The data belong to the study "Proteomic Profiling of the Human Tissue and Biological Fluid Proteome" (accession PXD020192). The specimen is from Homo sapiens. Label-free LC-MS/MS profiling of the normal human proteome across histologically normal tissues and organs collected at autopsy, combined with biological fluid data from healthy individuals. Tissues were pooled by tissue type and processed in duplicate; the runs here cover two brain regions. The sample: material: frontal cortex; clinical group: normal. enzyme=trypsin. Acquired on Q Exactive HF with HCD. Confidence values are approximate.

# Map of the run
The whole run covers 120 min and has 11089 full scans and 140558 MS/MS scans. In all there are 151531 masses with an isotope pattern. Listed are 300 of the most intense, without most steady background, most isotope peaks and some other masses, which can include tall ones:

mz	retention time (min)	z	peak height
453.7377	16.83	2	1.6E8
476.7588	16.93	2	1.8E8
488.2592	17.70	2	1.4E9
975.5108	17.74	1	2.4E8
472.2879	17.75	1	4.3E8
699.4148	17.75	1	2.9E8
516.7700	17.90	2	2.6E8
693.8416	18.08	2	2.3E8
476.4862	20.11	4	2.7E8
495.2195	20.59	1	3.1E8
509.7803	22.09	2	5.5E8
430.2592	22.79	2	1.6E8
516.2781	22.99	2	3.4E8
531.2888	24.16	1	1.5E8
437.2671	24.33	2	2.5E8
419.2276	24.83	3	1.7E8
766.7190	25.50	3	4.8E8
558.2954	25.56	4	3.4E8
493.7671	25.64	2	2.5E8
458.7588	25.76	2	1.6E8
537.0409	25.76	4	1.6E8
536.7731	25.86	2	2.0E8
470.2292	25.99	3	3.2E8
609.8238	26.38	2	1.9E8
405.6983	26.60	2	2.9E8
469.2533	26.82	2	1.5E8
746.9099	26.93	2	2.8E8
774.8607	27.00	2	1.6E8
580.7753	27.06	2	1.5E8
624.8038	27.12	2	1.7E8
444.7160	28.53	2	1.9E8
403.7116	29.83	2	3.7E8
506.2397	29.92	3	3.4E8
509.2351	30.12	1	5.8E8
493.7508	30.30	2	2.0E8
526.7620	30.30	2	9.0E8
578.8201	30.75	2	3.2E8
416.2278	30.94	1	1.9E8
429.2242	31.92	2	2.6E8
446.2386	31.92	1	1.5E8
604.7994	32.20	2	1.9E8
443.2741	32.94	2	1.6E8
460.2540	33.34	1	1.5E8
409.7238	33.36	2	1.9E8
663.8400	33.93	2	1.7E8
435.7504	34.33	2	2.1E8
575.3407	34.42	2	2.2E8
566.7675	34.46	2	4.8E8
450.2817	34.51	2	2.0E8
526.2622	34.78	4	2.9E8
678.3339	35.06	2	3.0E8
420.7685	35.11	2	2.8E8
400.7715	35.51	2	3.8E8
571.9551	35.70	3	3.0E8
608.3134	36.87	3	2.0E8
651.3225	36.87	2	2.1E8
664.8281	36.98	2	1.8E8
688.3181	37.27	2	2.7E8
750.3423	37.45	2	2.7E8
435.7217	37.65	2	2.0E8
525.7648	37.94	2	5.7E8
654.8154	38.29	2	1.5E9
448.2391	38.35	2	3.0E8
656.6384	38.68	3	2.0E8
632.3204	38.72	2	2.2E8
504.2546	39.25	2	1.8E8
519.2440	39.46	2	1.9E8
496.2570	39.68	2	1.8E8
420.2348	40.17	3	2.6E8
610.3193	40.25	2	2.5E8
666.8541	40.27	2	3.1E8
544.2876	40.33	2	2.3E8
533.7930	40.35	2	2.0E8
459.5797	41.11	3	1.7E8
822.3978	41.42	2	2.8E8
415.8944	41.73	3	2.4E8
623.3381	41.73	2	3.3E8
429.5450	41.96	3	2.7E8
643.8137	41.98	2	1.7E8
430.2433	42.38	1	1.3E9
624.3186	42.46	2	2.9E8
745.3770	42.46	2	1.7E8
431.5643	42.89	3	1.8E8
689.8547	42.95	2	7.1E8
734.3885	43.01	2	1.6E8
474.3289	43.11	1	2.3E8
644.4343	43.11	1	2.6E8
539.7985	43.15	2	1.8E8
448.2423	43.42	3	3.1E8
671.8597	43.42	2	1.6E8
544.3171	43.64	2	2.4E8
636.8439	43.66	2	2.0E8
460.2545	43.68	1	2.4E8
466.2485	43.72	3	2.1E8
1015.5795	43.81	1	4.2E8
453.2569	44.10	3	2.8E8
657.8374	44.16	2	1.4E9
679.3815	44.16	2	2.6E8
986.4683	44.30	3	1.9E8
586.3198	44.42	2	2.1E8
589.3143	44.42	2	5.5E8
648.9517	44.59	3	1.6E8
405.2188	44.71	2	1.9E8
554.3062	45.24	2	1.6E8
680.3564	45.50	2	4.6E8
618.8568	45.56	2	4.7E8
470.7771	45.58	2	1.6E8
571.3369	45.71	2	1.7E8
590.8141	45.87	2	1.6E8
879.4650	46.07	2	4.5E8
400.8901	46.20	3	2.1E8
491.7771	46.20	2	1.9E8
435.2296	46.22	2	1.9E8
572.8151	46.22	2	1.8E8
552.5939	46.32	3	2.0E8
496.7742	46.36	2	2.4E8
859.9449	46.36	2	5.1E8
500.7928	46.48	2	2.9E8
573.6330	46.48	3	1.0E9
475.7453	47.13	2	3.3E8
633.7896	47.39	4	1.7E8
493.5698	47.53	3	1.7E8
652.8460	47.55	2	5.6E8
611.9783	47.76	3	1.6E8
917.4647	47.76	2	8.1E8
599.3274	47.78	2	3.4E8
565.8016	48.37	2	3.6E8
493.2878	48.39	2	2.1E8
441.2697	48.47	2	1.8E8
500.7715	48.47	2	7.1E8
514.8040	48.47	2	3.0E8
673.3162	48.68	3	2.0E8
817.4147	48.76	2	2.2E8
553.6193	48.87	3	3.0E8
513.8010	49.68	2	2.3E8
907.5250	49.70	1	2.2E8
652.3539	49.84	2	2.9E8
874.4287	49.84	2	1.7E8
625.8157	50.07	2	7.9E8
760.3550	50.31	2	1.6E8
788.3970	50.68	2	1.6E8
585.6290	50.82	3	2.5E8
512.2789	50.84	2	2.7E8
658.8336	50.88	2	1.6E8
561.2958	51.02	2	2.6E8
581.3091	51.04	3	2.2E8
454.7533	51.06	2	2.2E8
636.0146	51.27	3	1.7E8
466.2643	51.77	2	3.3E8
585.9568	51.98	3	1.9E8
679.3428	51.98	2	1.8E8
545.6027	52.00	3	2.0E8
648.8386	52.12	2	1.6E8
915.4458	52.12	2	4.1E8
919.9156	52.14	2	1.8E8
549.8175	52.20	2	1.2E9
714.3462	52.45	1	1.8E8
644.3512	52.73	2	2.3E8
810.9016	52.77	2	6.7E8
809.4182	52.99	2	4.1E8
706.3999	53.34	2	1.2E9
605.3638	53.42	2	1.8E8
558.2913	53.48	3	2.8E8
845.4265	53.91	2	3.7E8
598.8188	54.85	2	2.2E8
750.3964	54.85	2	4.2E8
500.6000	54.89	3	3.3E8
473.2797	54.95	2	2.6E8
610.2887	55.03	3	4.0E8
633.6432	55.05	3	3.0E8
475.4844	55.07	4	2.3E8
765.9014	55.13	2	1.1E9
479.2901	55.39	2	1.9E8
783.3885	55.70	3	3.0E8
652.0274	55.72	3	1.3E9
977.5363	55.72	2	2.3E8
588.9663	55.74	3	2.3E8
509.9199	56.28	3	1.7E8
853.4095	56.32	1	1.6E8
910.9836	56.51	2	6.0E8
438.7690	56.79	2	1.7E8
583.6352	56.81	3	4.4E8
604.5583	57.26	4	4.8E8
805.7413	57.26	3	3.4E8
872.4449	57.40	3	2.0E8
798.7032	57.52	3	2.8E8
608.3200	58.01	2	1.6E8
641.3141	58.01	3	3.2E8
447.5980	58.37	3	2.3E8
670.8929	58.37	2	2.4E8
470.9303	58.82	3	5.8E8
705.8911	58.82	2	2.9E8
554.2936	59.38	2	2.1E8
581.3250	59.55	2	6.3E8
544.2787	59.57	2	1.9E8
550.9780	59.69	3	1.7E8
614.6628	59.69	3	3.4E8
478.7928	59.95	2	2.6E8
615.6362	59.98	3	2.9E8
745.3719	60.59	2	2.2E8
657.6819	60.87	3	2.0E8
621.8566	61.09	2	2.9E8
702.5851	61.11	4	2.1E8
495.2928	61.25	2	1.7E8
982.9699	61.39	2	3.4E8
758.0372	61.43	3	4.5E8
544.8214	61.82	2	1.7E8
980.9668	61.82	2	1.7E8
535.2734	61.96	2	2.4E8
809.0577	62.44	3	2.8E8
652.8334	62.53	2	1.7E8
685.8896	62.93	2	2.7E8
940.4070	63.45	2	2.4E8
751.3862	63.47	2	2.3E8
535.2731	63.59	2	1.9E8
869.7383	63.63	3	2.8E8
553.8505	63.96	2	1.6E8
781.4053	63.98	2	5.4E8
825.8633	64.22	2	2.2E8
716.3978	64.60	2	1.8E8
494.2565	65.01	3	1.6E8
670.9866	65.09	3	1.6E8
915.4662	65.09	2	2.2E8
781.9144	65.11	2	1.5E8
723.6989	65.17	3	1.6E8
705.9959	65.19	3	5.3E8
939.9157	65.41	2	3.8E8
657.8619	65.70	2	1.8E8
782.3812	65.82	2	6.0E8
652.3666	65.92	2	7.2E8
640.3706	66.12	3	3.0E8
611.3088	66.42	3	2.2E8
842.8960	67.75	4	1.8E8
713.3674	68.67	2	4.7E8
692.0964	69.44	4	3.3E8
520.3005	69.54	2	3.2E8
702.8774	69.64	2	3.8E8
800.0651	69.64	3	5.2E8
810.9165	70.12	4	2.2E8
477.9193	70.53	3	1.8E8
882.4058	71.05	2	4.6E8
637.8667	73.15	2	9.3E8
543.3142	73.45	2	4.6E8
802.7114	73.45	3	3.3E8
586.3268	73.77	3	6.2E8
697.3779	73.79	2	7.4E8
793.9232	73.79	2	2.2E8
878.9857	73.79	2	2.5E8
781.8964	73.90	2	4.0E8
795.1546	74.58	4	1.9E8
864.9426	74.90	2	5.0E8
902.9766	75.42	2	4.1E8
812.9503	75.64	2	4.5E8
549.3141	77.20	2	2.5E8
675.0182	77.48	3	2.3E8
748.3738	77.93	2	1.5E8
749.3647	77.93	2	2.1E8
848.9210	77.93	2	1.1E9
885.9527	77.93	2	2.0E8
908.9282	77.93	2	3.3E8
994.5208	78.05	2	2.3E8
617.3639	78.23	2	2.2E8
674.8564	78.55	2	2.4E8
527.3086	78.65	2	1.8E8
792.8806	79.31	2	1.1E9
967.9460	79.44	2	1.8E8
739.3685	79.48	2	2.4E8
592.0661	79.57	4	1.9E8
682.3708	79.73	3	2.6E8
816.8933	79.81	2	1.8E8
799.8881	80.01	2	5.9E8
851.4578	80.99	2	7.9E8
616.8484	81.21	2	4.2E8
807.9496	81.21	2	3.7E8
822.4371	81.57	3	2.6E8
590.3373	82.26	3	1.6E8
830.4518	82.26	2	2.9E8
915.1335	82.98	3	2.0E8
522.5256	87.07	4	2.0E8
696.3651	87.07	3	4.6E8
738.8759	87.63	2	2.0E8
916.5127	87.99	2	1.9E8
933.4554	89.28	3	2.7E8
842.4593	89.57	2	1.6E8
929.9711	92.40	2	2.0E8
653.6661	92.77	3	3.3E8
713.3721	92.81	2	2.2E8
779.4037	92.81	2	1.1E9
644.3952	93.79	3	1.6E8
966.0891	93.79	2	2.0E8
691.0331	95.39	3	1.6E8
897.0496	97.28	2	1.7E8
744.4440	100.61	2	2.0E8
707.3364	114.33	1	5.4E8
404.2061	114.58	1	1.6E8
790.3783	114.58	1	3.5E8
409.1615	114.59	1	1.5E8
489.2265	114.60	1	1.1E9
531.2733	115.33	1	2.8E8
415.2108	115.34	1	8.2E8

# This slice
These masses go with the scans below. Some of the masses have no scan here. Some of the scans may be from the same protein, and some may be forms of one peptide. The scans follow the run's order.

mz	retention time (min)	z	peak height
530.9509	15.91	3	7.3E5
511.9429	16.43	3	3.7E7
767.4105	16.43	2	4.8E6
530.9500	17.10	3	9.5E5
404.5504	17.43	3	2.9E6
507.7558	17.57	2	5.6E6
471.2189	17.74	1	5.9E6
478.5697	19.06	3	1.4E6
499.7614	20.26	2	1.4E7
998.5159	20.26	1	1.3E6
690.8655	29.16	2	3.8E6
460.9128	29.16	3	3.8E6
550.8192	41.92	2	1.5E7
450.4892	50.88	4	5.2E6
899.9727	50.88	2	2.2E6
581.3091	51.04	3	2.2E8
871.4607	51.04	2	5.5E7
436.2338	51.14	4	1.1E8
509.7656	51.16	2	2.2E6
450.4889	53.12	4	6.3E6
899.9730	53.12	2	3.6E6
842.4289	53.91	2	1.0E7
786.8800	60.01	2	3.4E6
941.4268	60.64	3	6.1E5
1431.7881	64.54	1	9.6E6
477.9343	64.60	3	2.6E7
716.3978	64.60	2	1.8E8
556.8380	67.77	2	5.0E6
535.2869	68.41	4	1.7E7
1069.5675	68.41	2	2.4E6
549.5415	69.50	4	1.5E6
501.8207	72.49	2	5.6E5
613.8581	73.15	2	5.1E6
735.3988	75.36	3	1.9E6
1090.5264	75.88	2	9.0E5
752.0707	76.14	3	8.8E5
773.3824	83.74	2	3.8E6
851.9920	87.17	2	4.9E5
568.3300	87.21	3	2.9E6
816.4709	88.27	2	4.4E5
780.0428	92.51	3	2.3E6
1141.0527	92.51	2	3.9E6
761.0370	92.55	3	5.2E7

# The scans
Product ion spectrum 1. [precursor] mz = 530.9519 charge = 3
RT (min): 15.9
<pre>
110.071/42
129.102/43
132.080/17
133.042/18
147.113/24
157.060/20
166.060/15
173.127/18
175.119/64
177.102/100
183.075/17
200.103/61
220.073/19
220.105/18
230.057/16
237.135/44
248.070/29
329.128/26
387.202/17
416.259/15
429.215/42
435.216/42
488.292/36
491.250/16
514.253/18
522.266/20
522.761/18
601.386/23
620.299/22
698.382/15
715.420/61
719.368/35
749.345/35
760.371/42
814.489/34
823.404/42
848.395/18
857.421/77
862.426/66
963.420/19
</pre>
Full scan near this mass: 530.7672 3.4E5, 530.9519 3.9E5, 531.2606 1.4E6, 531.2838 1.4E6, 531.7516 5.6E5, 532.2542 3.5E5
Assigned peaks: y1 = 175.119 | imm H = 110.071 | y6 = 719.368 | b6^2 = 387.202
Match: HKH(cam)IAEVSQEVTR (0.10); else H(cam)KHIAEVSQEVTR (0.10); else HK(cam)HIAEVSQEVTR (0.05)
Source protein: Syntaxin-binding protein 1 (STXBP1, P61764), if the peptide is right

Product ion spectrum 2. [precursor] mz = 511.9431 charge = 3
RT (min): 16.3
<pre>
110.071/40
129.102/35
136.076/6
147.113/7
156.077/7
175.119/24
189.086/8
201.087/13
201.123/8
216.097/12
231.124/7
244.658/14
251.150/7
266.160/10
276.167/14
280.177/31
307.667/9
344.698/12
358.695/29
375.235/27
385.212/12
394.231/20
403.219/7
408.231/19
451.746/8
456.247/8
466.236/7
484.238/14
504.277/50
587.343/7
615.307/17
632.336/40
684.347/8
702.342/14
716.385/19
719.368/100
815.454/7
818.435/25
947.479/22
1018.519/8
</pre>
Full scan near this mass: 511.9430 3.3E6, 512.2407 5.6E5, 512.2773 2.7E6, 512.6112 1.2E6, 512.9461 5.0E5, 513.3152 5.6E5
Assigned peaks: y6 = 719.368 | y4 = 504.277 | imm H = 110.071 | y5 = 632.336 | b6^2 = 358.695 | y3 = 375.235 | y7 = 818.435 | y1 = 175.119 | y8 = 947.479 | b7^2 = 408.231 | b6 = 716.385 | y5-17 = 615.307 | y2 = 276.167 | y6-17 = 702.342 | internal AE = 201.087 | b3-18 = 385.212 | internal SQ = 216.097 | b2 = 266.160 | y5-18^2 = 307.667 | y9 = 1018.519 | b8^2 = 451.746 | internal VT = 201.123 | b3 = 403.219 | b7 = 815.454 | b5 = 587.343 | internal HI = 251.150
Match: HKHIAEVSQEVTR (0.99)
Source protein: Syntaxin-binding protein 1 (STXBP1, P61764)

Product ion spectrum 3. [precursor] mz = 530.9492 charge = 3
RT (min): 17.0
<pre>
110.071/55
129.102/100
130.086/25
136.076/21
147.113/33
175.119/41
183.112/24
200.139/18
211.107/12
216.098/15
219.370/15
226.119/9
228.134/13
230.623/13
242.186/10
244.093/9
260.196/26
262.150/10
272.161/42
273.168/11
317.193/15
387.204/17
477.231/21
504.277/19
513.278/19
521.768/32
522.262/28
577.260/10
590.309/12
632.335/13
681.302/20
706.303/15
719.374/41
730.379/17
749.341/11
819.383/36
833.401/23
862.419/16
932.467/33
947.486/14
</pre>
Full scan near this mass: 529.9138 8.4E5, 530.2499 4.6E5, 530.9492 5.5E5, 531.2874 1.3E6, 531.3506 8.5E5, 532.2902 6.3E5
Assigned peaks: imm H = 110.071 | y1 = 175.119 | y6 = 719.374 | y4 = 504.277 | b6^2 = 387.204 | y8 = 947.486 | b3^2 = 230.623 | y5 = 632.335
Match: HKH(cam)IAEVSQEVTR (0.25); else H(cam)KHIAEVSQEVTR (0.25); else (cam)-HKHIAEVSQEVTR (0.15); else HK(cam)HIAEVSQEVTR (0.10)
Source protein: Syntaxin-binding protein 1 (STXBP1, P61764), if the peptide is right

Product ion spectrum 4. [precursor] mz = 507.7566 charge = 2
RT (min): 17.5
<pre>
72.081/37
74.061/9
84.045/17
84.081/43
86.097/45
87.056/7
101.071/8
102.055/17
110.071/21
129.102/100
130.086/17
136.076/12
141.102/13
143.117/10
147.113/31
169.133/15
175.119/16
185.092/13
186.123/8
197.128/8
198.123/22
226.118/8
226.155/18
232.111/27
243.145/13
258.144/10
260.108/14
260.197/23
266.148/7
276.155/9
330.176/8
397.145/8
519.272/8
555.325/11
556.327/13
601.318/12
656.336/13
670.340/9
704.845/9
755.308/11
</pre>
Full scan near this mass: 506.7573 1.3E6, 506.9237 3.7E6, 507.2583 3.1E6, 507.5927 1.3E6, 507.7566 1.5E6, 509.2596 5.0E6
Assigned peaks: y1-18 = 129.102 | imm L/I = 86.097 | imm K-17 = 84.081 | imm V = 72.081 | y1 = 147.113 | a2 = 232.111 | y2 = 260.197 | imm H = 110.071 | y1-17 = 130.086 | b2 = 260.108 | y6 = 656.336 | b7 = 755.308 | internal HGSD = 397.145 | y5 = 519.272
Match: C(cam)VVHGSDLK (0.99)
Source protein: Sodium/potassium-transporting ATPase subunit alpha-1 (ATP1A1, P05023) (or a close relative)

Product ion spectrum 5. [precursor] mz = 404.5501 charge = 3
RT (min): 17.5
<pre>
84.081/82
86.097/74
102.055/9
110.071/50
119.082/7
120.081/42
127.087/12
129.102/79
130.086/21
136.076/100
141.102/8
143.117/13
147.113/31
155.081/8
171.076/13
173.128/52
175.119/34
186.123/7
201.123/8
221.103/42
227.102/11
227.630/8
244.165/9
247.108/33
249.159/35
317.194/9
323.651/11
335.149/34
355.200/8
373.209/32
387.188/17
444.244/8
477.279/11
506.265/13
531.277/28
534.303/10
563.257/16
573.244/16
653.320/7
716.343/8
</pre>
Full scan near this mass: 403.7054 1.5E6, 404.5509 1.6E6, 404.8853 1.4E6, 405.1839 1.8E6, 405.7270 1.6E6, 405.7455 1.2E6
Assigned peaks: nothing assigned
Match: none found

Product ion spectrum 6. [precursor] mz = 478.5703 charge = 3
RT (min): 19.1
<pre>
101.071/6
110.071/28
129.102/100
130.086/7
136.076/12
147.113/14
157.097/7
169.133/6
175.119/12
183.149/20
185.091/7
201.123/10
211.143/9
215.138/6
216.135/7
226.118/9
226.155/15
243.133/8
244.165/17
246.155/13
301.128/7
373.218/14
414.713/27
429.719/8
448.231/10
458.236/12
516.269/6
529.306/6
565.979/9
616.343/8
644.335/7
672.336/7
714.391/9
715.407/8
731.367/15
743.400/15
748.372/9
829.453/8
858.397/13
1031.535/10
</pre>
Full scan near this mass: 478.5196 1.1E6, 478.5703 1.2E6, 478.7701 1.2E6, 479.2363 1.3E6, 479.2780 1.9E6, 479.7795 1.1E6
Assigned peaks: imm H = 110.071 | y1 = 175.119 | imm Y = 136.076 | y3 = 448.231 | y5 = 748.372 | b2 = 301.128 | imm Q = 101.071
Match: HYQGTVDK(cam)LC(cam)R (0.25); else HYQGTVD(cam)KLC(cam)R (0.10)
Source protein: Syntaxin-binding protein 1 (STXBP1, P61764), if the peptide is right

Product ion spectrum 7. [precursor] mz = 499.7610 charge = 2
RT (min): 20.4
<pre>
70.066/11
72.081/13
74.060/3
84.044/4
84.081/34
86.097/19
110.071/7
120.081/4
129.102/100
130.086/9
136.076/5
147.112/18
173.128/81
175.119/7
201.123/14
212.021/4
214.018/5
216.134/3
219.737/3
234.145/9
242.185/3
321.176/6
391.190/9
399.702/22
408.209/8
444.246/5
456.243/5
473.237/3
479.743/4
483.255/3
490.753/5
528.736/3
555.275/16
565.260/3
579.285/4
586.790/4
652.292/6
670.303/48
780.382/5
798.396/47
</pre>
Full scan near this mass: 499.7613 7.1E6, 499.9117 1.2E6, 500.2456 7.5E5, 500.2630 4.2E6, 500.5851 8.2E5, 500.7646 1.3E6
Assigned peaks: y1-18 = 129.102 | a2 = 173.128 | y6 = 670.303 | y7 = 798.396 | imm K-17 = 84.081 | y7^2 = 399.702 | imm L/I = 86.097 | y1 = 147.112 | y5 = 555.275 | b2 = 201.123 | y7-17^2 = 391.190 | y1-17 = 130.086 | y2 = 234.145 | y4 = 408.209 | y3 = 321.176 | y6-18 = 652.292 | b4 = 444.246 | y8^2 = 456.243 | y7-18 = 780.382 | parent-18^2 = 490.753 | imm F = 120.081 | internal LK = 242.185 | y2-18 = 216.134
Match: SLKDFSSSK (0.99)
Source protein: Syntaxin-binding protein 1 (STXBP1, P61764)

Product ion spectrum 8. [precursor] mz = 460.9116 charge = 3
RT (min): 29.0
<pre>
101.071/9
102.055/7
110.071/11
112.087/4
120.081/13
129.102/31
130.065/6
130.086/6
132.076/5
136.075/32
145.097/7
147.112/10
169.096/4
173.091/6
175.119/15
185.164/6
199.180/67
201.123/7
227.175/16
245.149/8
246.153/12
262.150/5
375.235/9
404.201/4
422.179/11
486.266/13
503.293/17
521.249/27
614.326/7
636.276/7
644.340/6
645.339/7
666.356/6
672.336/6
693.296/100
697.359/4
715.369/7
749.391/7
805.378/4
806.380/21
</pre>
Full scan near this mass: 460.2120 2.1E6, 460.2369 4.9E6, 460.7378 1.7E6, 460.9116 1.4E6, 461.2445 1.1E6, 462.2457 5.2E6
Assigned peaks: imm Y = 136.075 | y4 = 503.293 | y1 = 175.119 | b4 = 486.266 | imm Q = 101.071 | y3 = 375.235 | imm E = 102.055 | b6 = 715.369 | y6-18 = 749.391 | b5 = 614.326 | y5 = 666.356 | y2 = 262.150 | imm R-17 = 112.087 | b6-18 = 697.359
Match: RISEQTYQLSR (0.99)
Source protein: Syntaxin-binding protein 1 (STXBP1, P61764)

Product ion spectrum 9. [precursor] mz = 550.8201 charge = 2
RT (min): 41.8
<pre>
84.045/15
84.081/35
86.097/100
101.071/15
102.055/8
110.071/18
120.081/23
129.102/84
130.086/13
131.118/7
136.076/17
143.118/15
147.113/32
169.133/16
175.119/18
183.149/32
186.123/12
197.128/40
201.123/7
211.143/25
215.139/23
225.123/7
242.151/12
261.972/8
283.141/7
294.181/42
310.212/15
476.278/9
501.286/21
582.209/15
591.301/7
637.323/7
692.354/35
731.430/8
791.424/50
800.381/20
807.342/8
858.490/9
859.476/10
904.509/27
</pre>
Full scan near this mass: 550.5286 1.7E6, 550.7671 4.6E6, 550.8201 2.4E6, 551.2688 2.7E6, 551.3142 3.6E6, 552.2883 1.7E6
Assigned peaks: imm L/I = 86.097 | y7 = 791.424 | b2 = 197.128 | y6 = 692.354 | y8 = 904.509 | y9^2 = 501.286 | y1 = 175.119 | a2 = 169.133 | b3 = 310.212 | y4 = 476.278
Match: VPIVTDSTLR (0.99)
Source protein: Syntaxin-binding protein 1 (STXBP1, P61764)

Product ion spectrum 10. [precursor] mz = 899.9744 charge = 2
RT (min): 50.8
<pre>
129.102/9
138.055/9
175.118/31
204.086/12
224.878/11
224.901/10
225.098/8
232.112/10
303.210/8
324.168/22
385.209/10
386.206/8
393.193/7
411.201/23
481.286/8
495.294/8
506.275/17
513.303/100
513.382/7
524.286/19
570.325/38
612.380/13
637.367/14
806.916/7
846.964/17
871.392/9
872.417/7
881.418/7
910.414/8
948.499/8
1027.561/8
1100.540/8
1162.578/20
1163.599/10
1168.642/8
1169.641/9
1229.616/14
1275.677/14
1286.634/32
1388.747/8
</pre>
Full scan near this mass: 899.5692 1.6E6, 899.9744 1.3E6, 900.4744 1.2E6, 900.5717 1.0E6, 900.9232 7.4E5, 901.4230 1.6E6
Assigned peaks: y5 = 513.303 | b11 = 1286.634 | b4 = 411.201 | b3 = 324.168 | y10 = 1162.578 | b5 = 524.286 | b5-18 = 506.275 | y11 = 1275.677 | b6 = 637.367 | y1-18 = 129.102 | y5-18 = 495.294 | y12 = 1388.747 | internal HS = 225.098 | b4-18 = 393.193 | y14^2 = 806.916
Match: SVHSLISDFK(cam)DPPTAK (0.20); else SVHSLISD(cam)FKDPPTAK (0.10); else SVHSLISDFKD(cam)PPTAK (0.10)
Source protein: Syntaxin-binding protein 1 (STXBP1, P61764), if the peptide is right

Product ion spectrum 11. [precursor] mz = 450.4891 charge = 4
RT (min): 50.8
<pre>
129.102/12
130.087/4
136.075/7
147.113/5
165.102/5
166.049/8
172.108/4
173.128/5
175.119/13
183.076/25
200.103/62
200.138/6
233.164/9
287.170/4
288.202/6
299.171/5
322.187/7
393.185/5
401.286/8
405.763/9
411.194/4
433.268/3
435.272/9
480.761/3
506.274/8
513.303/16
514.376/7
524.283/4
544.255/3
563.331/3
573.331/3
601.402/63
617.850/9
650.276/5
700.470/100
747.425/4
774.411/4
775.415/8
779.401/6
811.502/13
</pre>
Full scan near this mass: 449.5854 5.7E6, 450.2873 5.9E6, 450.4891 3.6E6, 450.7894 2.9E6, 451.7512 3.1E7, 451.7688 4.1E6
Assigned peaks: y5 = 513.303 | y1-18 = 129.102 | b5-18 = 506.274 | y2-18 = 200.138 | y1 = 147.113 | b4-18 = 393.185 | b5 = 524.283 | b4 = 411.194 | y1-17 = 130.087 | y8^2 = 480.761
Match: SVHSLISDFK(cam)DPPTAK (0.25); else SVHSLISDFKD(cam)PPTAK (0.10)
Source protein: Syntaxin-binding protein 1 (STXBP1, P61764), if the peptide is right

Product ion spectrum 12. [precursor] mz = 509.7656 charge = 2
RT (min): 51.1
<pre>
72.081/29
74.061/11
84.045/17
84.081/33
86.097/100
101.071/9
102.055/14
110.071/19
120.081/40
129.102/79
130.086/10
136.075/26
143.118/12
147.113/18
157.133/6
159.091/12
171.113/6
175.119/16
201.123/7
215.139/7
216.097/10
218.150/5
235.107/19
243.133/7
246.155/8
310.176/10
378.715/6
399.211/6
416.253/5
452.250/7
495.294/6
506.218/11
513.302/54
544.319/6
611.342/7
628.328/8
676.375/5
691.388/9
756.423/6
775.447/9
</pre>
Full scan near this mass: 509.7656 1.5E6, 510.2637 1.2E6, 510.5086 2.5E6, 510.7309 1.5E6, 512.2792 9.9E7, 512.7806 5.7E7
Assigned peaks: y1-18 = 129.102 | y5 = 513.302 | imm F = 120.081 | imm K-17 = 84.081 | a2 = 235.107 | y1 = 147.113 | imm T = 74.061 | y1-17 = 130.086 | y6 = 628.328 | y8^2 = 452.250 | y2-17 = 201.123 | y7^2 = 378.715 | y7 = 756.423 | y5-18 = 495.294 | y2 = 218.150 | y4 = 416.253
Match: DFKDPPTAK (0.99)
Source protein: Syntaxin-binding protein 1 (STXBP1, P61764)

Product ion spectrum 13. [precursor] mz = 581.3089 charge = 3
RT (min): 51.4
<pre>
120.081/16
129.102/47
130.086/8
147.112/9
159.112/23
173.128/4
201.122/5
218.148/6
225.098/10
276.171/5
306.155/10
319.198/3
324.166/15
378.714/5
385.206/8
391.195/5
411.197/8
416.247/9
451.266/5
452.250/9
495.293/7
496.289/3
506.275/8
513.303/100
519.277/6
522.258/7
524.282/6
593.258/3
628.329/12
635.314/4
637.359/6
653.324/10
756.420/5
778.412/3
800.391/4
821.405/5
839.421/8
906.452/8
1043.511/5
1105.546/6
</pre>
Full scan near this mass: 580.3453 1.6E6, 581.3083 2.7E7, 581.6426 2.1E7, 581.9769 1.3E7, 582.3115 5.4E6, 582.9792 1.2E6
Against scan 12, the neutral mass is about 723.39 Da heavier. The peaks in common include scan 12's y1, y2, y4, y5, y6, y7, y7^2 and y8^2.
Assigned peaks: y5 = 513.303 | y1-18 = 129.102 | a2 = 159.112 | imm F = 120.081 | b3 = 324.166 | y6 = 628.329 | b3-18 = 306.155 | internal HS = 225.098 | y1 = 147.112 | y8^2 = 452.250 | y4 = 416.247 | b8 = 839.421 | y1-17 = 130.086 | b4 = 411.197 | b5-18 = 506.275 | y5-18 = 495.293 | y2 = 218.148 | y14^3 = 519.277 | b5 = 524.282 | y10 = 1105.546 | b6 = 637.359 | y2-17 = 201.122 | internal DFK = 391.195 | internal FK = 276.171 | y7 = 756.420 | b8-18 = 821.405 | y7^2 = 378.714 | internal HSLI = 451.266 | a5 = 496.289 | y14^2 = 778.412 | y3 = 319.198
Match: SVHSLISDFKDPPTAK (0.99)
Source protein: Syntaxin-binding protein 1 (STXBP1, P61764)

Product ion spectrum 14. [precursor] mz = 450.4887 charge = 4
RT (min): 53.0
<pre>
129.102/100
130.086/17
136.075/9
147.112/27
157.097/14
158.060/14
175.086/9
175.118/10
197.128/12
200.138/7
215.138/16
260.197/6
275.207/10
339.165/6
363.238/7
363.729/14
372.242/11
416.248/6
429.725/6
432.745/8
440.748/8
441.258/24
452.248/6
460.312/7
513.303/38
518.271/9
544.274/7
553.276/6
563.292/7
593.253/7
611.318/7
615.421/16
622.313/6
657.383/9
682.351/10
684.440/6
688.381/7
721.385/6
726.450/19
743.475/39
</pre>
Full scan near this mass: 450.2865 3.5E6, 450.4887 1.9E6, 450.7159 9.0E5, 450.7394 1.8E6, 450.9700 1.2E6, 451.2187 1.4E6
Assigned peaks: y1-18 = 129.102 | y5 = 513.303 | y1 = 147.112 | y1-17 = 130.086 | y10-18^2 = 544.274 | b5-18 = 563.292 | y2-18 = 200.138 | y10^2 = 553.276 | y4 = 416.248 | y8^2 = 452.248
Match: (cam)-SVHSLISDFKDPPTAK (0.35)
Source protein: Syntaxin-binding protein 1 (STXBP1, P61764), if the peptide is right

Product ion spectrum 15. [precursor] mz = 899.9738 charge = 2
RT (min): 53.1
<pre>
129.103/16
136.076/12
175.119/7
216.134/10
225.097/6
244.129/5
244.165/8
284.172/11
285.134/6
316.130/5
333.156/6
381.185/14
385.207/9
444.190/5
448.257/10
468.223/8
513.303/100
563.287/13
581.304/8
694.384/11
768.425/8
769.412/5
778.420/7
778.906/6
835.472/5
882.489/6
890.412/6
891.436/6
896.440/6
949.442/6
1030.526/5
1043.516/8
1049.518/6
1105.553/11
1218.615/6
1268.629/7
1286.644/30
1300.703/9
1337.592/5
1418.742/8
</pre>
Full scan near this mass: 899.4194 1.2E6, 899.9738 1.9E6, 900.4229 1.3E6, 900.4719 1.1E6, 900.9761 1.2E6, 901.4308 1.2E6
Against scan 13, this peptide measures about 57.03 Da heavier. The peaks in common include scan 13's y5, y10 and y14^2. Shifted by that mass: scan 13's b3 to 381.185, b4 to 468.223, b5 to 581.304, b6 to 694.384, b8 to 896.440.
Assigned peaks: y5 = 513.303 | b11 = 1286.644 | y1-18 = 129.103 | b3 = 381.185 | b5-18 = 563.287 | y10 = 1105.553 | b6 = 694.384 | a2 = 216.134 | b5 = 581.304 | b9 = 1043.516 | b4 = 468.223 | y13 = 1418.742 | b11-18 = 1268.629 | y14^2 = 778.420 | b8 = 896.440 | y11 = 1218.615 | internal HS = 225.097 | y14-18^2 = 769.412 | b2 = 244.129
Match: (cam)-SVHSLISDFKDPPTAK (0.60)
Source protein: Syntaxin-binding protein 1 (STXBP1, P61764), if the peptide is right

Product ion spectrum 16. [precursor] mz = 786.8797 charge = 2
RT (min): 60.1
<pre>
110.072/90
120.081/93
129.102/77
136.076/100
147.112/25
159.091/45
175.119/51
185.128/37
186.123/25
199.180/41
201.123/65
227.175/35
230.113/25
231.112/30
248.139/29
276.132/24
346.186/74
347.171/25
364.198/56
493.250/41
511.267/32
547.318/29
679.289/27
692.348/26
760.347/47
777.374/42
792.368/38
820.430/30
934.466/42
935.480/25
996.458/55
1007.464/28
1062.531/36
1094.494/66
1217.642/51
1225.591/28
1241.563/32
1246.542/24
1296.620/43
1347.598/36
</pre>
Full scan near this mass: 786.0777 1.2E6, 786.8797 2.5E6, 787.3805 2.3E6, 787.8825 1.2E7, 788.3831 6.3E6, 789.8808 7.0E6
Assigned peaks: imm F = 120.081 | y10 = 1094.494 | y1 = 175.119 | y7 = 792.368 | b2 = 185.128 | y11 = 1241.563 | y9 = 1007.464
Match: IAFFSTNC(cam)VEGTAR (0.90)
Source protein: Sodium/potassium-transporting ATPase subunit alpha-1 (ATP1A1, P05023)

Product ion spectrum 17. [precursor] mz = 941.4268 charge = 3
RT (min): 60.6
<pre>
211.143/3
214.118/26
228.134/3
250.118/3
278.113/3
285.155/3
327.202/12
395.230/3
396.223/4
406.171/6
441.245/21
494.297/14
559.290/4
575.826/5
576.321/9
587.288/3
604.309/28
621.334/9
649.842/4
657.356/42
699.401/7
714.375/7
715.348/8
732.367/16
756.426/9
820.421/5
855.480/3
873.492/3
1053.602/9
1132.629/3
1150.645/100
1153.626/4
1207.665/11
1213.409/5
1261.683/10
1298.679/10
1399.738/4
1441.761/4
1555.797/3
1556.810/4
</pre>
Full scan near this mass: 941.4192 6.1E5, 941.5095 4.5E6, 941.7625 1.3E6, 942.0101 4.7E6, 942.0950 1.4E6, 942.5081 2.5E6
Assigned peaks: y11 = 1298.679 | y6 = 699.401 | b11 = 1213.409 | y12 = 1399.738 | y11^2 = 649.842
Match: ASGDYDNDC(cam)TNPITPLC(cam)TQPDQVIK (0.60)
Source protein: WD repeat-containing protein 48 (WDR48, Q8TAF3), if the peptide is right

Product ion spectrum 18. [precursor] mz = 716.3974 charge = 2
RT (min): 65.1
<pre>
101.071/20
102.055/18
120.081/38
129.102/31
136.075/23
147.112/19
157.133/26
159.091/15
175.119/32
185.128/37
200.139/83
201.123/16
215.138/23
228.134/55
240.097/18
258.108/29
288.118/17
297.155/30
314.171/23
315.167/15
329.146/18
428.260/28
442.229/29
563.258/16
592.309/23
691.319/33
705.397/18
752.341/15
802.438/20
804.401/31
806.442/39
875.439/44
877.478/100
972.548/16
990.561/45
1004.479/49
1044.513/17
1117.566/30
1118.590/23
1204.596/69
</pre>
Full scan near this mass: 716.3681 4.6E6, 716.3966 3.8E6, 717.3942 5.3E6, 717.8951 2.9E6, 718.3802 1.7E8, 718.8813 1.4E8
Assigned peaks: y8 = 877.478 | y9 = 990.561 | y7 = 806.442 | b2 = 185.128 | y1-18 = 129.102 | b4 = 442.229 | a2 = 157.133 | y5 = 592.309 | b3 = 314.171 | imm Q = 101.071 | y1 = 147.112 | y6 = 705.397 | imm E = 102.055 | internal AEQ = 329.146 | y9-18 = 972.548
Match: LAEQIATLC(cam)ATLK (0.99)
Source protein: Syntaxin-binding protein 1 (STXBP1, P61764)

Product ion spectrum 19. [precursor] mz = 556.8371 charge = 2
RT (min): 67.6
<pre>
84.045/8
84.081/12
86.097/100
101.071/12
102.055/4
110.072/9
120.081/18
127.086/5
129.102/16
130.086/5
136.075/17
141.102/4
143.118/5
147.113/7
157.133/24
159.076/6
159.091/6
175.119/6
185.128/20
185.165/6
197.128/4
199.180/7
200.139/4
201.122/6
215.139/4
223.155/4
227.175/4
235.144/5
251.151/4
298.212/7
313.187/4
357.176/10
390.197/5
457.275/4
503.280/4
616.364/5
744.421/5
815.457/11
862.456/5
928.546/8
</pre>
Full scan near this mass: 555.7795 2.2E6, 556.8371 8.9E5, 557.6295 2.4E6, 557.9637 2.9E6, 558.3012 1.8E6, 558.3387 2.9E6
Assigned peaks: imm L/I = 86.097 | a2 = 157.133 | b2 = 185.128 | y1-18 = 129.102 | imm Q = 101.071 | imm K-17 = 84.081 | y7 = 815.457 | internal IQD = 357.176 | y8 = 928.546 | imm Q-17 = 84.045 | y1 = 147.113 | b3 = 298.212 | internal LL-28 = 199.180 | y5 = 616.364 | y1-17 = 130.086 | y6 = 744.421 | y3 = 390.197 | internal LAQ = 313.187 | y4 = 503.280 | internal LL = 227.175
Match: ALLAQLIQDK (0.99)
Source protein: Syntaxin-binding protein 1 (STXBP1, P61764)

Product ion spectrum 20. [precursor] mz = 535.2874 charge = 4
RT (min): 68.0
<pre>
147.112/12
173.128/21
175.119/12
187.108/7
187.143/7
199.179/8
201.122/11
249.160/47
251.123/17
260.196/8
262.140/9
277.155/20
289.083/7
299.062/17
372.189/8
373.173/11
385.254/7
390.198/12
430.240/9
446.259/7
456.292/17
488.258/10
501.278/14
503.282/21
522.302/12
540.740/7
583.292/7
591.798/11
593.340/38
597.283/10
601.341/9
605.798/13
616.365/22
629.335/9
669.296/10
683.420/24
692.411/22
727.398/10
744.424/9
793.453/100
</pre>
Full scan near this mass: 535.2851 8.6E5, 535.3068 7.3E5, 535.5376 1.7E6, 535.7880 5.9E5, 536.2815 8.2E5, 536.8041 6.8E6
Against scan 19, the neutral mass is about 1025.46 Da heavier. Shared peaks include that scan's y1, y3, y4, y5 and y6.
Assigned peaks: y5 = 616.365 | y4 = 503.282 | b10^2 = 605.798 | y3 = 390.198 | y1 = 147.112 | y3-17 = 373.173 | y6-17 = 727.398 | b5 = 669.296 | b10-17^2 = 597.283 | y2 = 262.140 | y6 = 744.424 | y3-18 = 372.189 | b9-17^2 = 540.740
Match: YRGEYKDNALLAQLIQDK (0.90)
Source protein: Syntaxin-binding protein 1 (STXBP1, P61764)

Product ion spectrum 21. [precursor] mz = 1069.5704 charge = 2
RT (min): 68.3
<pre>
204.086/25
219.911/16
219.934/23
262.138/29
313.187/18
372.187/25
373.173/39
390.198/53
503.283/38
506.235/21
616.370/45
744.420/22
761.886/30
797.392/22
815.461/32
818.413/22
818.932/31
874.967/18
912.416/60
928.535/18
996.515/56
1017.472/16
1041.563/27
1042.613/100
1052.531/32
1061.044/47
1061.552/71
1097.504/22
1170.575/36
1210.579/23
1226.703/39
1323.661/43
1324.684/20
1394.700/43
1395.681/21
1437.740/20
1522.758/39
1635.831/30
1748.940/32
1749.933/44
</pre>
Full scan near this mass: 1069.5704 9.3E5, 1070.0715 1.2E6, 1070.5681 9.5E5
The same neutral mass as scan 20, at another charge and at about the same time. The peaks in common include that scan's y2, y3, y4, y5 and y6.
Assigned peaks: parent-17^2 13C = 1061.552 | b7 = 912.416 | b17^2 = 996.515 | y3 = 390.198 | parent-17^2 = 1061.044 | y5 = 616.370 | b15 13C = 1749.933 | b11 = 1323.661 | b12 = 1394.700 | b13 = 1522.758 | y3-17 = 373.173 | y11 = 1226.703 | y4 = 503.283 | y7 = 815.461 | b15 = 1748.940 | b14 = 1635.831 | b13^2 = 761.886 | y2 = 262.138 | y3-18 = 372.187 | b10 = 1210.579 | b14^2 = 818.413 | b6 = 797.392 | b9 = 1097.504 | y6 = 744.420 | b4 = 506.235 | y8 = 928.535 | b15^2 = 874.967 | internal LAQ = 313.187
Match: YRGEYKDNALLAQLIQDK (0.99)
Source protein: Syntaxin-binding protein 1 (STXBP1, P61764)

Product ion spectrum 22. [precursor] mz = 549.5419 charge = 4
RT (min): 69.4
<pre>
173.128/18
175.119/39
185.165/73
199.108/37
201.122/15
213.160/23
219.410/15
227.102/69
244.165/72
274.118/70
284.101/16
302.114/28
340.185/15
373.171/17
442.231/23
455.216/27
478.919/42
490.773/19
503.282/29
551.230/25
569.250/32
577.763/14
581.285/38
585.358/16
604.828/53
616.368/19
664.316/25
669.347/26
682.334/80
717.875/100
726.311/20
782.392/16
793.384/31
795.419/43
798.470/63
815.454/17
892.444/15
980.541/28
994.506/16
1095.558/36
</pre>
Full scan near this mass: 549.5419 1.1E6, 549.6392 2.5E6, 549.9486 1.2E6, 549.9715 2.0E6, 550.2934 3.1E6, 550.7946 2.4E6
Assigned peaks: nothing assigned
Match: unknown

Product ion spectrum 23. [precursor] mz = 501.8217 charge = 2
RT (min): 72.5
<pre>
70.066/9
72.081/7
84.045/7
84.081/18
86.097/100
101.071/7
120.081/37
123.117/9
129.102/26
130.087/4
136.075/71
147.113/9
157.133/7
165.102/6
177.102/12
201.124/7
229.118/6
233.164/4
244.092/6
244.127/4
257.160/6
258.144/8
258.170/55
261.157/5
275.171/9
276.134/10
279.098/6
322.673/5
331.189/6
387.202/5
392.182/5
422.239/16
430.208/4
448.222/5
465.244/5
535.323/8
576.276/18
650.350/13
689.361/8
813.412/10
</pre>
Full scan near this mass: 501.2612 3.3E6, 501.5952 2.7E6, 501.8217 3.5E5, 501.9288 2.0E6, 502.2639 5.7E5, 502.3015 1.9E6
Assigned peaks: nothing assigned
Match: not identified

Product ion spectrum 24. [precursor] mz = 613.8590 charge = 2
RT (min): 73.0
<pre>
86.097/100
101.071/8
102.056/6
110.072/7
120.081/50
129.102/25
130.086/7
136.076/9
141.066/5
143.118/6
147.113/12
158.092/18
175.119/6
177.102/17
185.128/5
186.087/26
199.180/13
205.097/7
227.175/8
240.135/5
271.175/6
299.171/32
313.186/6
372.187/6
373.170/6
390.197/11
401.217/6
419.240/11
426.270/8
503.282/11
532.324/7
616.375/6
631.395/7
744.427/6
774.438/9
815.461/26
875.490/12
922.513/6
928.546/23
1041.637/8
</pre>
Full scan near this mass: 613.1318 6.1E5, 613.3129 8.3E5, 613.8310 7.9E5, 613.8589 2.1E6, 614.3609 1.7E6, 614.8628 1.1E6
Against scan 19, this peptide measures about 114.04 Da heavier. Recurring here: scan 19's y1, y3, y4, y6, y7 and y8. Moved by the same mass: that scan's b2 to 299.171 (b3 here).
Assigned peaks: imm L/I = 86.097 | b3 = 299.171 | y7 = 815.461 | b2 = 186.087 | y1-18 = 129.102 | y8 = 928.546 | a2 = 158.092 | internal LL-28 = 199.180 | y1 = 147.113 | y4 = 503.282 | y3 = 390.197 | imm Q = 101.071 | internal LL = 227.175 | internal LLAQ = 426.270 | y9 = 1041.637 | y1-17 = 130.086 | internal LAQ = 313.186 | a3 = 271.175 | y6 = 744.427 | y3-17 = 373.170 | y3-18 = 372.187 | internal AL = 185.128
Match: NALLAQLIQDK (0.99)
Source protein: Syntaxin-binding protein 1 (STXBP1, P61764)

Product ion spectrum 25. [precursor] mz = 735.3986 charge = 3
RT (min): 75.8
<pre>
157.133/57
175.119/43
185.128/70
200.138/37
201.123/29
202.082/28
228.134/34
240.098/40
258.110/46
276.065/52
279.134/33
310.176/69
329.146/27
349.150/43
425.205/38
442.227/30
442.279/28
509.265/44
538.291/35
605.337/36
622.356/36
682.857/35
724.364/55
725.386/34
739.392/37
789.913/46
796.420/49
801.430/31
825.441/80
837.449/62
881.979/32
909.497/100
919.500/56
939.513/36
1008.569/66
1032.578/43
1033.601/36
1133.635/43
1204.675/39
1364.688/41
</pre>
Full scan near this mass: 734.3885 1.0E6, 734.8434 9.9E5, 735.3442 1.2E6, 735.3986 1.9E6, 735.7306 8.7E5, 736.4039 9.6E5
Compared with scan 18, this peptide measures about 772.39 Da heavier. Recurring here: that scan's b2 and b4. Shifted by that mass: scan 18's y1 to 919.500 (y7 here), y5 to 1364.688 (y11 here).
Assigned peaks: y14^2 = 825.441 | b2 = 185.128 | a2 = 157.133 | y7 = 919.500 | y13^2 = 789.913 | internal EQ = 258.110 | y9 = 1133.635 | y8 = 1032.578 | y1 = 175.119 | y11 = 1364.688 | internal EQ-18 = 240.098 | y10 = 1204.675 | b4-17 = 425.205 | y12^2 = 739.392 | y5 = 605.337 | b5-17 = 538.291 | y11^2 = 682.857 | y15^2 = 881.979 | b4 = 442.227 | y4 = 442.279 | internal AEQ = 329.146
Match: LAEQIATLC(cam)ATLK(cam)EYPAVR (0.50); else LAEQIATLC(cam)ATLKE(cam)YPAVR (0.25)
Source protein: Syntaxin-binding protein 1 (STXBP1, P61764), if the peptide is right

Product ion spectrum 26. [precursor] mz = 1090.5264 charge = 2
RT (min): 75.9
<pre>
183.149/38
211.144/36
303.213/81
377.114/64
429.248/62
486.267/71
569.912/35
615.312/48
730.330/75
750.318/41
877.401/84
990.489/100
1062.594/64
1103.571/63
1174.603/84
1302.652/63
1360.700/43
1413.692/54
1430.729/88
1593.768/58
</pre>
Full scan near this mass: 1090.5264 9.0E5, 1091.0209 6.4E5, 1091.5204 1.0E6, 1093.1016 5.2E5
Assigned peaks: y9 = 990.489 | y13 = 1430.729 | y8 = 877.401 | y11 = 1174.603 | y7 = 730.330 | y5 = 486.267 | b3 = 377.114 | y12 = 1302.652 | y10 = 1103.571 | y4 = 429.248 | y14 = 1593.768 | y13-17 = 1413.692 | y6 = 615.312 | b6 = 750.318 | internal PL-28 = 183.149 | internal PL = 211.144
Match: TC(cam)DPLYQQALLFDEGPQGK (0.90)
Source protein: Regulating synaptic membrane exocytosis protein 3 (RIMS3, Q9UJD0)

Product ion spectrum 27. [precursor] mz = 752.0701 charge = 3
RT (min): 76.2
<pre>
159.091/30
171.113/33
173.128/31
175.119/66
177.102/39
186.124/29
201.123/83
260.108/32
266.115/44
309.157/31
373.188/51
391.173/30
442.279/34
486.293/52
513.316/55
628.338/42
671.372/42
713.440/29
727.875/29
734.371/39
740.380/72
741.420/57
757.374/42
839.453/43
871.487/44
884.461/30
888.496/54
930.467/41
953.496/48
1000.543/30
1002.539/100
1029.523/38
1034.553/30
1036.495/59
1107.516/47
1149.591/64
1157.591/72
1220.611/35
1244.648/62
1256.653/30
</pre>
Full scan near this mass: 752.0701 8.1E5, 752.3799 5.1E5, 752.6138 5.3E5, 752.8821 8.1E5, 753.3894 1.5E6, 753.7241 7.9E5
Assigned peaks: y10 = 1157.591 | y6 = 740.380 | y8 = 953.496 | y7 = 839.453 | b2 = 171.113 | y11 = 1256.653 | y13^2 = 727.875
Match: LGQSVTTIPTVGFNVETVTYK (0.90)
Source protein: ADP-ribosylation factor 6 (ARF6, P62330)

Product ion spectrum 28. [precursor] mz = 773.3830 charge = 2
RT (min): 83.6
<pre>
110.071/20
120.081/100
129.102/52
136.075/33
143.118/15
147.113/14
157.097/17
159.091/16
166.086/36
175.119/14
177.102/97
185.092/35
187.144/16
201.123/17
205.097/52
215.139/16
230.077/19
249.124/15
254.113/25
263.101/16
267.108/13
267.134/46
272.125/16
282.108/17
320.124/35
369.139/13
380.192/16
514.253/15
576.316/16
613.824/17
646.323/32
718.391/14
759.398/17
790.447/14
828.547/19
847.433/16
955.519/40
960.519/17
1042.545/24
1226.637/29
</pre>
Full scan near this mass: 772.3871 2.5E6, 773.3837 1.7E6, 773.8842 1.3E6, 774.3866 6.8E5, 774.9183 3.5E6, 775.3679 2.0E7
Assigned peaks: imm F = 120.081 | a2 = 177.102 | b2 = 205.097 | y2 = 267.134 | y8 = 955.519 | y1 = 166.086 | b3 = 320.124 | internal PS = 185.092 | y5 = 646.323 | y11 = 1226.637 | internal PSS-18 = 254.113 | y9 = 1042.545 | imm H = 110.071 | y11^2 = 613.824 | y6 = 759.398 | internal PS-28 = 157.097 | internal FD = 263.101 | internal PSS = 272.125 | internal LHE = 380.192 | internal LT-28 = 187.144 | internal PVLHE = 576.316 | internal LT = 215.139 | y2-18 = 249.124 | internal HE = 267.108
Match: GFDPSSPVLHELTF (0.99)
Source protein: Syntaxin-binding protein 1 (STXBP1, P61764)

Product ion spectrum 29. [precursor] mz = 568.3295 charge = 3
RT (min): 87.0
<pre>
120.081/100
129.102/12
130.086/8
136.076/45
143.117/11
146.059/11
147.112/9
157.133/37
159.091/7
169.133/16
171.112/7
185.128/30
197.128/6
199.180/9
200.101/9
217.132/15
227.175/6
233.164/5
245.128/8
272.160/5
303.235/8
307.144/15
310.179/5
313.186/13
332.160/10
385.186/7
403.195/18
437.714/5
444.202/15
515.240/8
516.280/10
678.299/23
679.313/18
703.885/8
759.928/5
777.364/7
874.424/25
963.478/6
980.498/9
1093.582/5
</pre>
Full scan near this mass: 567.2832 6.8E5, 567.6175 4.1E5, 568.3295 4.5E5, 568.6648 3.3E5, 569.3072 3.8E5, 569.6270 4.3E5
Relative to scan 19, the neutral mass is about 590.31 Da heavier. Shared peaks include scan 19's b2 and y1. Moved by the same mass: scan 19's y3 to 980.498 (y8 here), y4 to 1093.582 (y9 here).
Assigned peaks: imm Y = 136.076 | a2 = 157.133 | b2 = 185.128 | internal LAQ = 313.186 | y1-18 = 129.102 | y1 = 147.112 | y8 = 980.498 | y1-17 = 130.086 | y8-17 = 963.478 | y13^2 = 759.928 | y9 = 1093.582 | y2 = 310.179
Match: ALLAQLIQDKLDAYK (0.90)
Source protein: Syntaxin-binding protein 1 (STXBP1, P61764)

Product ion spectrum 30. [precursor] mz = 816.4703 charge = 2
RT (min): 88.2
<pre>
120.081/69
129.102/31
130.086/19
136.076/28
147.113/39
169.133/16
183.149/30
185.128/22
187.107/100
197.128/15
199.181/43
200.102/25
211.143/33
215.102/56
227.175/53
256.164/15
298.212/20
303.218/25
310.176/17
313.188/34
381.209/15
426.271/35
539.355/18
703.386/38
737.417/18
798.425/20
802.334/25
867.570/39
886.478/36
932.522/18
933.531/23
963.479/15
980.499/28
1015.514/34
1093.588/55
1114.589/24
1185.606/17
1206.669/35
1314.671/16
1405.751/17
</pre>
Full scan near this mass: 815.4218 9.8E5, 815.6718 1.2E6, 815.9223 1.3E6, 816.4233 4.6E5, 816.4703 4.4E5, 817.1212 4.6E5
Compared with scan 29, this peptide measures about 71.04 Da lighter. The peaks in common include that scan's y1, y2, y8 and y9.
Assigned peaks: y9 = 1093.588 | b2 = 227.175 | a2 = 199.181 | y1 = 147.113 | y12^2 = 703.386 | y10 = 1206.669 | b4 = 426.271 | internal LAQ = 313.188 | y1-18 = 129.102 | imm Y = 136.076 | y8 = 980.499 | internal AQ = 200.102 | internal LA = 185.128 | b3 = 298.212 | y1-17 = 130.086 | y6 = 737.417 | b5 = 539.355 | y2 = 310.176 | y12 = 1405.751 | y3 = 381.209 | y8-17 = 963.479
Match: LLAQLIQDKLDAYK (0.99)
Source protein: Syntaxin-binding protein 1 (STXBP1, P61764)

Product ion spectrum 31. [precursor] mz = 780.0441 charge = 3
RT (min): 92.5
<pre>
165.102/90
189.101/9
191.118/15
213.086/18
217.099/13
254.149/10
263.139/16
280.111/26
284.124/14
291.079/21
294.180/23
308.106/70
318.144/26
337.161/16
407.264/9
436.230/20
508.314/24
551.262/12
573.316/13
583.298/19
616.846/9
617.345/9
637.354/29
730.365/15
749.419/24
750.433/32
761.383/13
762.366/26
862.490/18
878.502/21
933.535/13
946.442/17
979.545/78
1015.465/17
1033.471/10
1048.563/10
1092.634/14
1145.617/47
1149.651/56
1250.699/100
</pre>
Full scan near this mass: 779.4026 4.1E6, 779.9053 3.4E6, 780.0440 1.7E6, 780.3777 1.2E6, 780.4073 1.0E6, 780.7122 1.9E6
Assigned peaks: y10 = 1145.617 | y6 = 749.419 | b4 = 436.230 | b5 = 583.298 | b9-18 = 1015.465 | b8 = 946.442 | b3 = 337.161 | b6 = 730.365 | internal PDA = 284.124 | y10^2 = 573.316 | y8 = 933.535 | b9 = 1033.471 | y9 = 1048.563
Match: (cam)-AAHVFFTDSC(cam)PDALFNELVK (0.35); else AAH(cam)VFFTDSC(cam)PDALFNELVK (0.35)
Source protein: Syntaxin-binding protein 1 (STXBP1, P61764), if the peptide is right

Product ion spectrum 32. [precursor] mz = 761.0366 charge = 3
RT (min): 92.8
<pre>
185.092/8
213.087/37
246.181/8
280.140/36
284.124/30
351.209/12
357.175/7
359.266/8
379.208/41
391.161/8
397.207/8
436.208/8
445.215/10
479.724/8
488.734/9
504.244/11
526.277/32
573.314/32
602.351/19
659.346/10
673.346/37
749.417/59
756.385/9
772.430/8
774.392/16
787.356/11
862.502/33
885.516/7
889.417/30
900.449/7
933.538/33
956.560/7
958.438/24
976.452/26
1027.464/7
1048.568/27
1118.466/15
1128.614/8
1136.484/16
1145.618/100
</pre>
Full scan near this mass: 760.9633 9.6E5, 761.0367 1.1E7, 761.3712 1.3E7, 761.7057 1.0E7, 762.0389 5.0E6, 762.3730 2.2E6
Assigned peaks: y10 = 1145.618 | y6 = 749.417 | b4 = 379.208 | b6 = 673.346 | internal PD = 213.087 | b3 = 280.140 | y8 = 933.538 | y7 = 862.502 | b5 = 526.277 | y10^2 = 573.314 | b8 = 889.417 | internal PDA = 284.124 | y9 = 1048.568 | b9 = 976.452 | b9-18 = 958.438 | y5 = 602.351 | b10 = 1136.484 | b7 = 774.392 | b10-18 = 1118.466 | internal LFNE = 504.244 | b8^2 = 445.215 | b7-18 = 756.385 | b9^2 = 488.734 | internal FNE = 391.161 | y2 = 246.181 | internal PDAL = 397.207 | y3 = 359.266 | internal PD-28 = 185.092 | b9-18^2 = 479.724 | b8-18^2 = 436.208 | internal NEL = 357.175
Match: AAHVFFTDSC(cam)PDALFNELVK (0.99)
Source protein: Syntaxin-binding protein 1 (STXBP1, P61764)

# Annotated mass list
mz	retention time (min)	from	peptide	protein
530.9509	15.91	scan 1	HKH(cam)IAEVSQEVTR (only a guess)	STXBP1, if the peptide is right
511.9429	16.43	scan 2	HKHIAEVSQEVTR	STXBP1
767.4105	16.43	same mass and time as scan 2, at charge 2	HKHIAEVSQEVTR	STXBP1
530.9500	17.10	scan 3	HKH(cam)IAEVSQEVTR (only a guess)	STXBP1, if the peptide is right
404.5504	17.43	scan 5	unlabelled	-
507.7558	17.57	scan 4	C(cam)VVHGSDLK	ATP1A1 (or a close relative)
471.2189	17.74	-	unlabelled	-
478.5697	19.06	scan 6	HYQGTVDK(cam)LC(cam)R (only a guess)	STXBP1, if the peptide is right
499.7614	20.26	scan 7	SLKDFSSSK	STXBP1
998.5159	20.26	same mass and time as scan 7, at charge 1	SLKDFSSSK	STXBP1
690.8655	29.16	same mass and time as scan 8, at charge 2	RISEQTYQLSR	STXBP1
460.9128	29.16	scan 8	RISEQTYQLSR	STXBP1
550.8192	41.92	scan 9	VPIVTDSTLR	STXBP1
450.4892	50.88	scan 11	SVHSLISDFK(cam)DPPTAK (only a guess)	STXBP1, if the peptide is right
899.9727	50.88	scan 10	SVHSLISDFK(cam)DPPTAK (only a guess)	STXBP1, if the peptide is right
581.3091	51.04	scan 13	SVHSLISDFKDPPTAK	STXBP1
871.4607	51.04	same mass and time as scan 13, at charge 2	SVHSLISDFKDPPTAK	STXBP1
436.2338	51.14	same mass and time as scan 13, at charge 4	SVHSLISDFKDPPTAK	STXBP1
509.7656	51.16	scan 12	DFKDPPTAK	STXBP1
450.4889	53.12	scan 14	(cam)-SVHSLISDFKDPPTAK (only a guess)	STXBP1, if the peptide is right
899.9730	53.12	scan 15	(cam)-SVHSLISDFKDPPTAK (uncertain)	STXBP1, if the peptide is right
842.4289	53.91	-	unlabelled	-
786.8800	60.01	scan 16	IAFFSTNC(cam)VEGTAR	ATP1A1
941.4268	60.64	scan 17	ASGDYDNDC(cam)TNPITPLC(cam)TQPDQVIK (uncertain)	WDR48, if the peptide is right
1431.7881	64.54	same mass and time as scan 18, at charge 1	LAEQIATLC(cam)ATLK	STXBP1
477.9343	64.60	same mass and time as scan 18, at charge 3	LAEQIATLC(cam)ATLK	STXBP1
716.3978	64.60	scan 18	LAEQIATLC(cam)ATLK	STXBP1
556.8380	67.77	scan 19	ALLAQLIQDK	STXBP1
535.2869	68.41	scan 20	YRGEYKDNALLAQLIQDK	STXBP1
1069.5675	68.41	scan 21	YRGEYKDNALLAQLIQDK	STXBP1
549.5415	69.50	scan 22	unlabelled	-
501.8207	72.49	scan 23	unlabelled	-
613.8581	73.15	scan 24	NALLAQLIQDK	STXBP1
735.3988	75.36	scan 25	LAEQIATLC(cam)ATLK(cam)EYPAVR (uncertain)	STXBP1, if the peptide is right
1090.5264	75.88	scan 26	TC(cam)DPLYQQALLFDEGPQGK	RIMS3
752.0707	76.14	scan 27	LGQSVTTIPTVGFNVETVTYK	ARF6
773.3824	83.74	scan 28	GFDPSSPVLHELTF	STXBP1
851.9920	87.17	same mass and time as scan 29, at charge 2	ALLAQLIQDKLDAYK	STXBP1
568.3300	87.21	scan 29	ALLAQLIQDKLDAYK	STXBP1
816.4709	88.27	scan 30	LLAQLIQDKLDAYK	STXBP1
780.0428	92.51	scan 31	(cam)-AAHVFFTDSC(cam)PDALFNELVK (only a guess)	STXBP1, if the peptide is right
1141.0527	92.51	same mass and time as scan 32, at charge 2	AAHVFFTDSC(cam)PDALFNELVK	STXBP1
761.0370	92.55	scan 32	AAHVFFTDSC(cam)PDALFNELVK	STXBP1

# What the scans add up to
- Scans 2, 7, 8, 9, 12, 13, 18, 19, 20, 21, 24, 28, 29, 30 and 32: 14 peptides of Syntaxin-binding protein 1 (STXBP1, P61764). These scans cover residues 83-98, 101-120, 172-184, 191-213, 236-249, 293-314, 448-457 and 467-477 of its 594 residues. Scans 1, 3, 6, 10, 11, 14, 15, 25 and 31 may belong here too.
- Scans 4 and 16: 2 peptides of Sodium/potassium-transporting ATPase subunit alpha-1 (ATP1A1, P05023). These scans cover residues 242-255 and 663-671 of its 1023 residues. 1 of the peptides could also come from a close relative.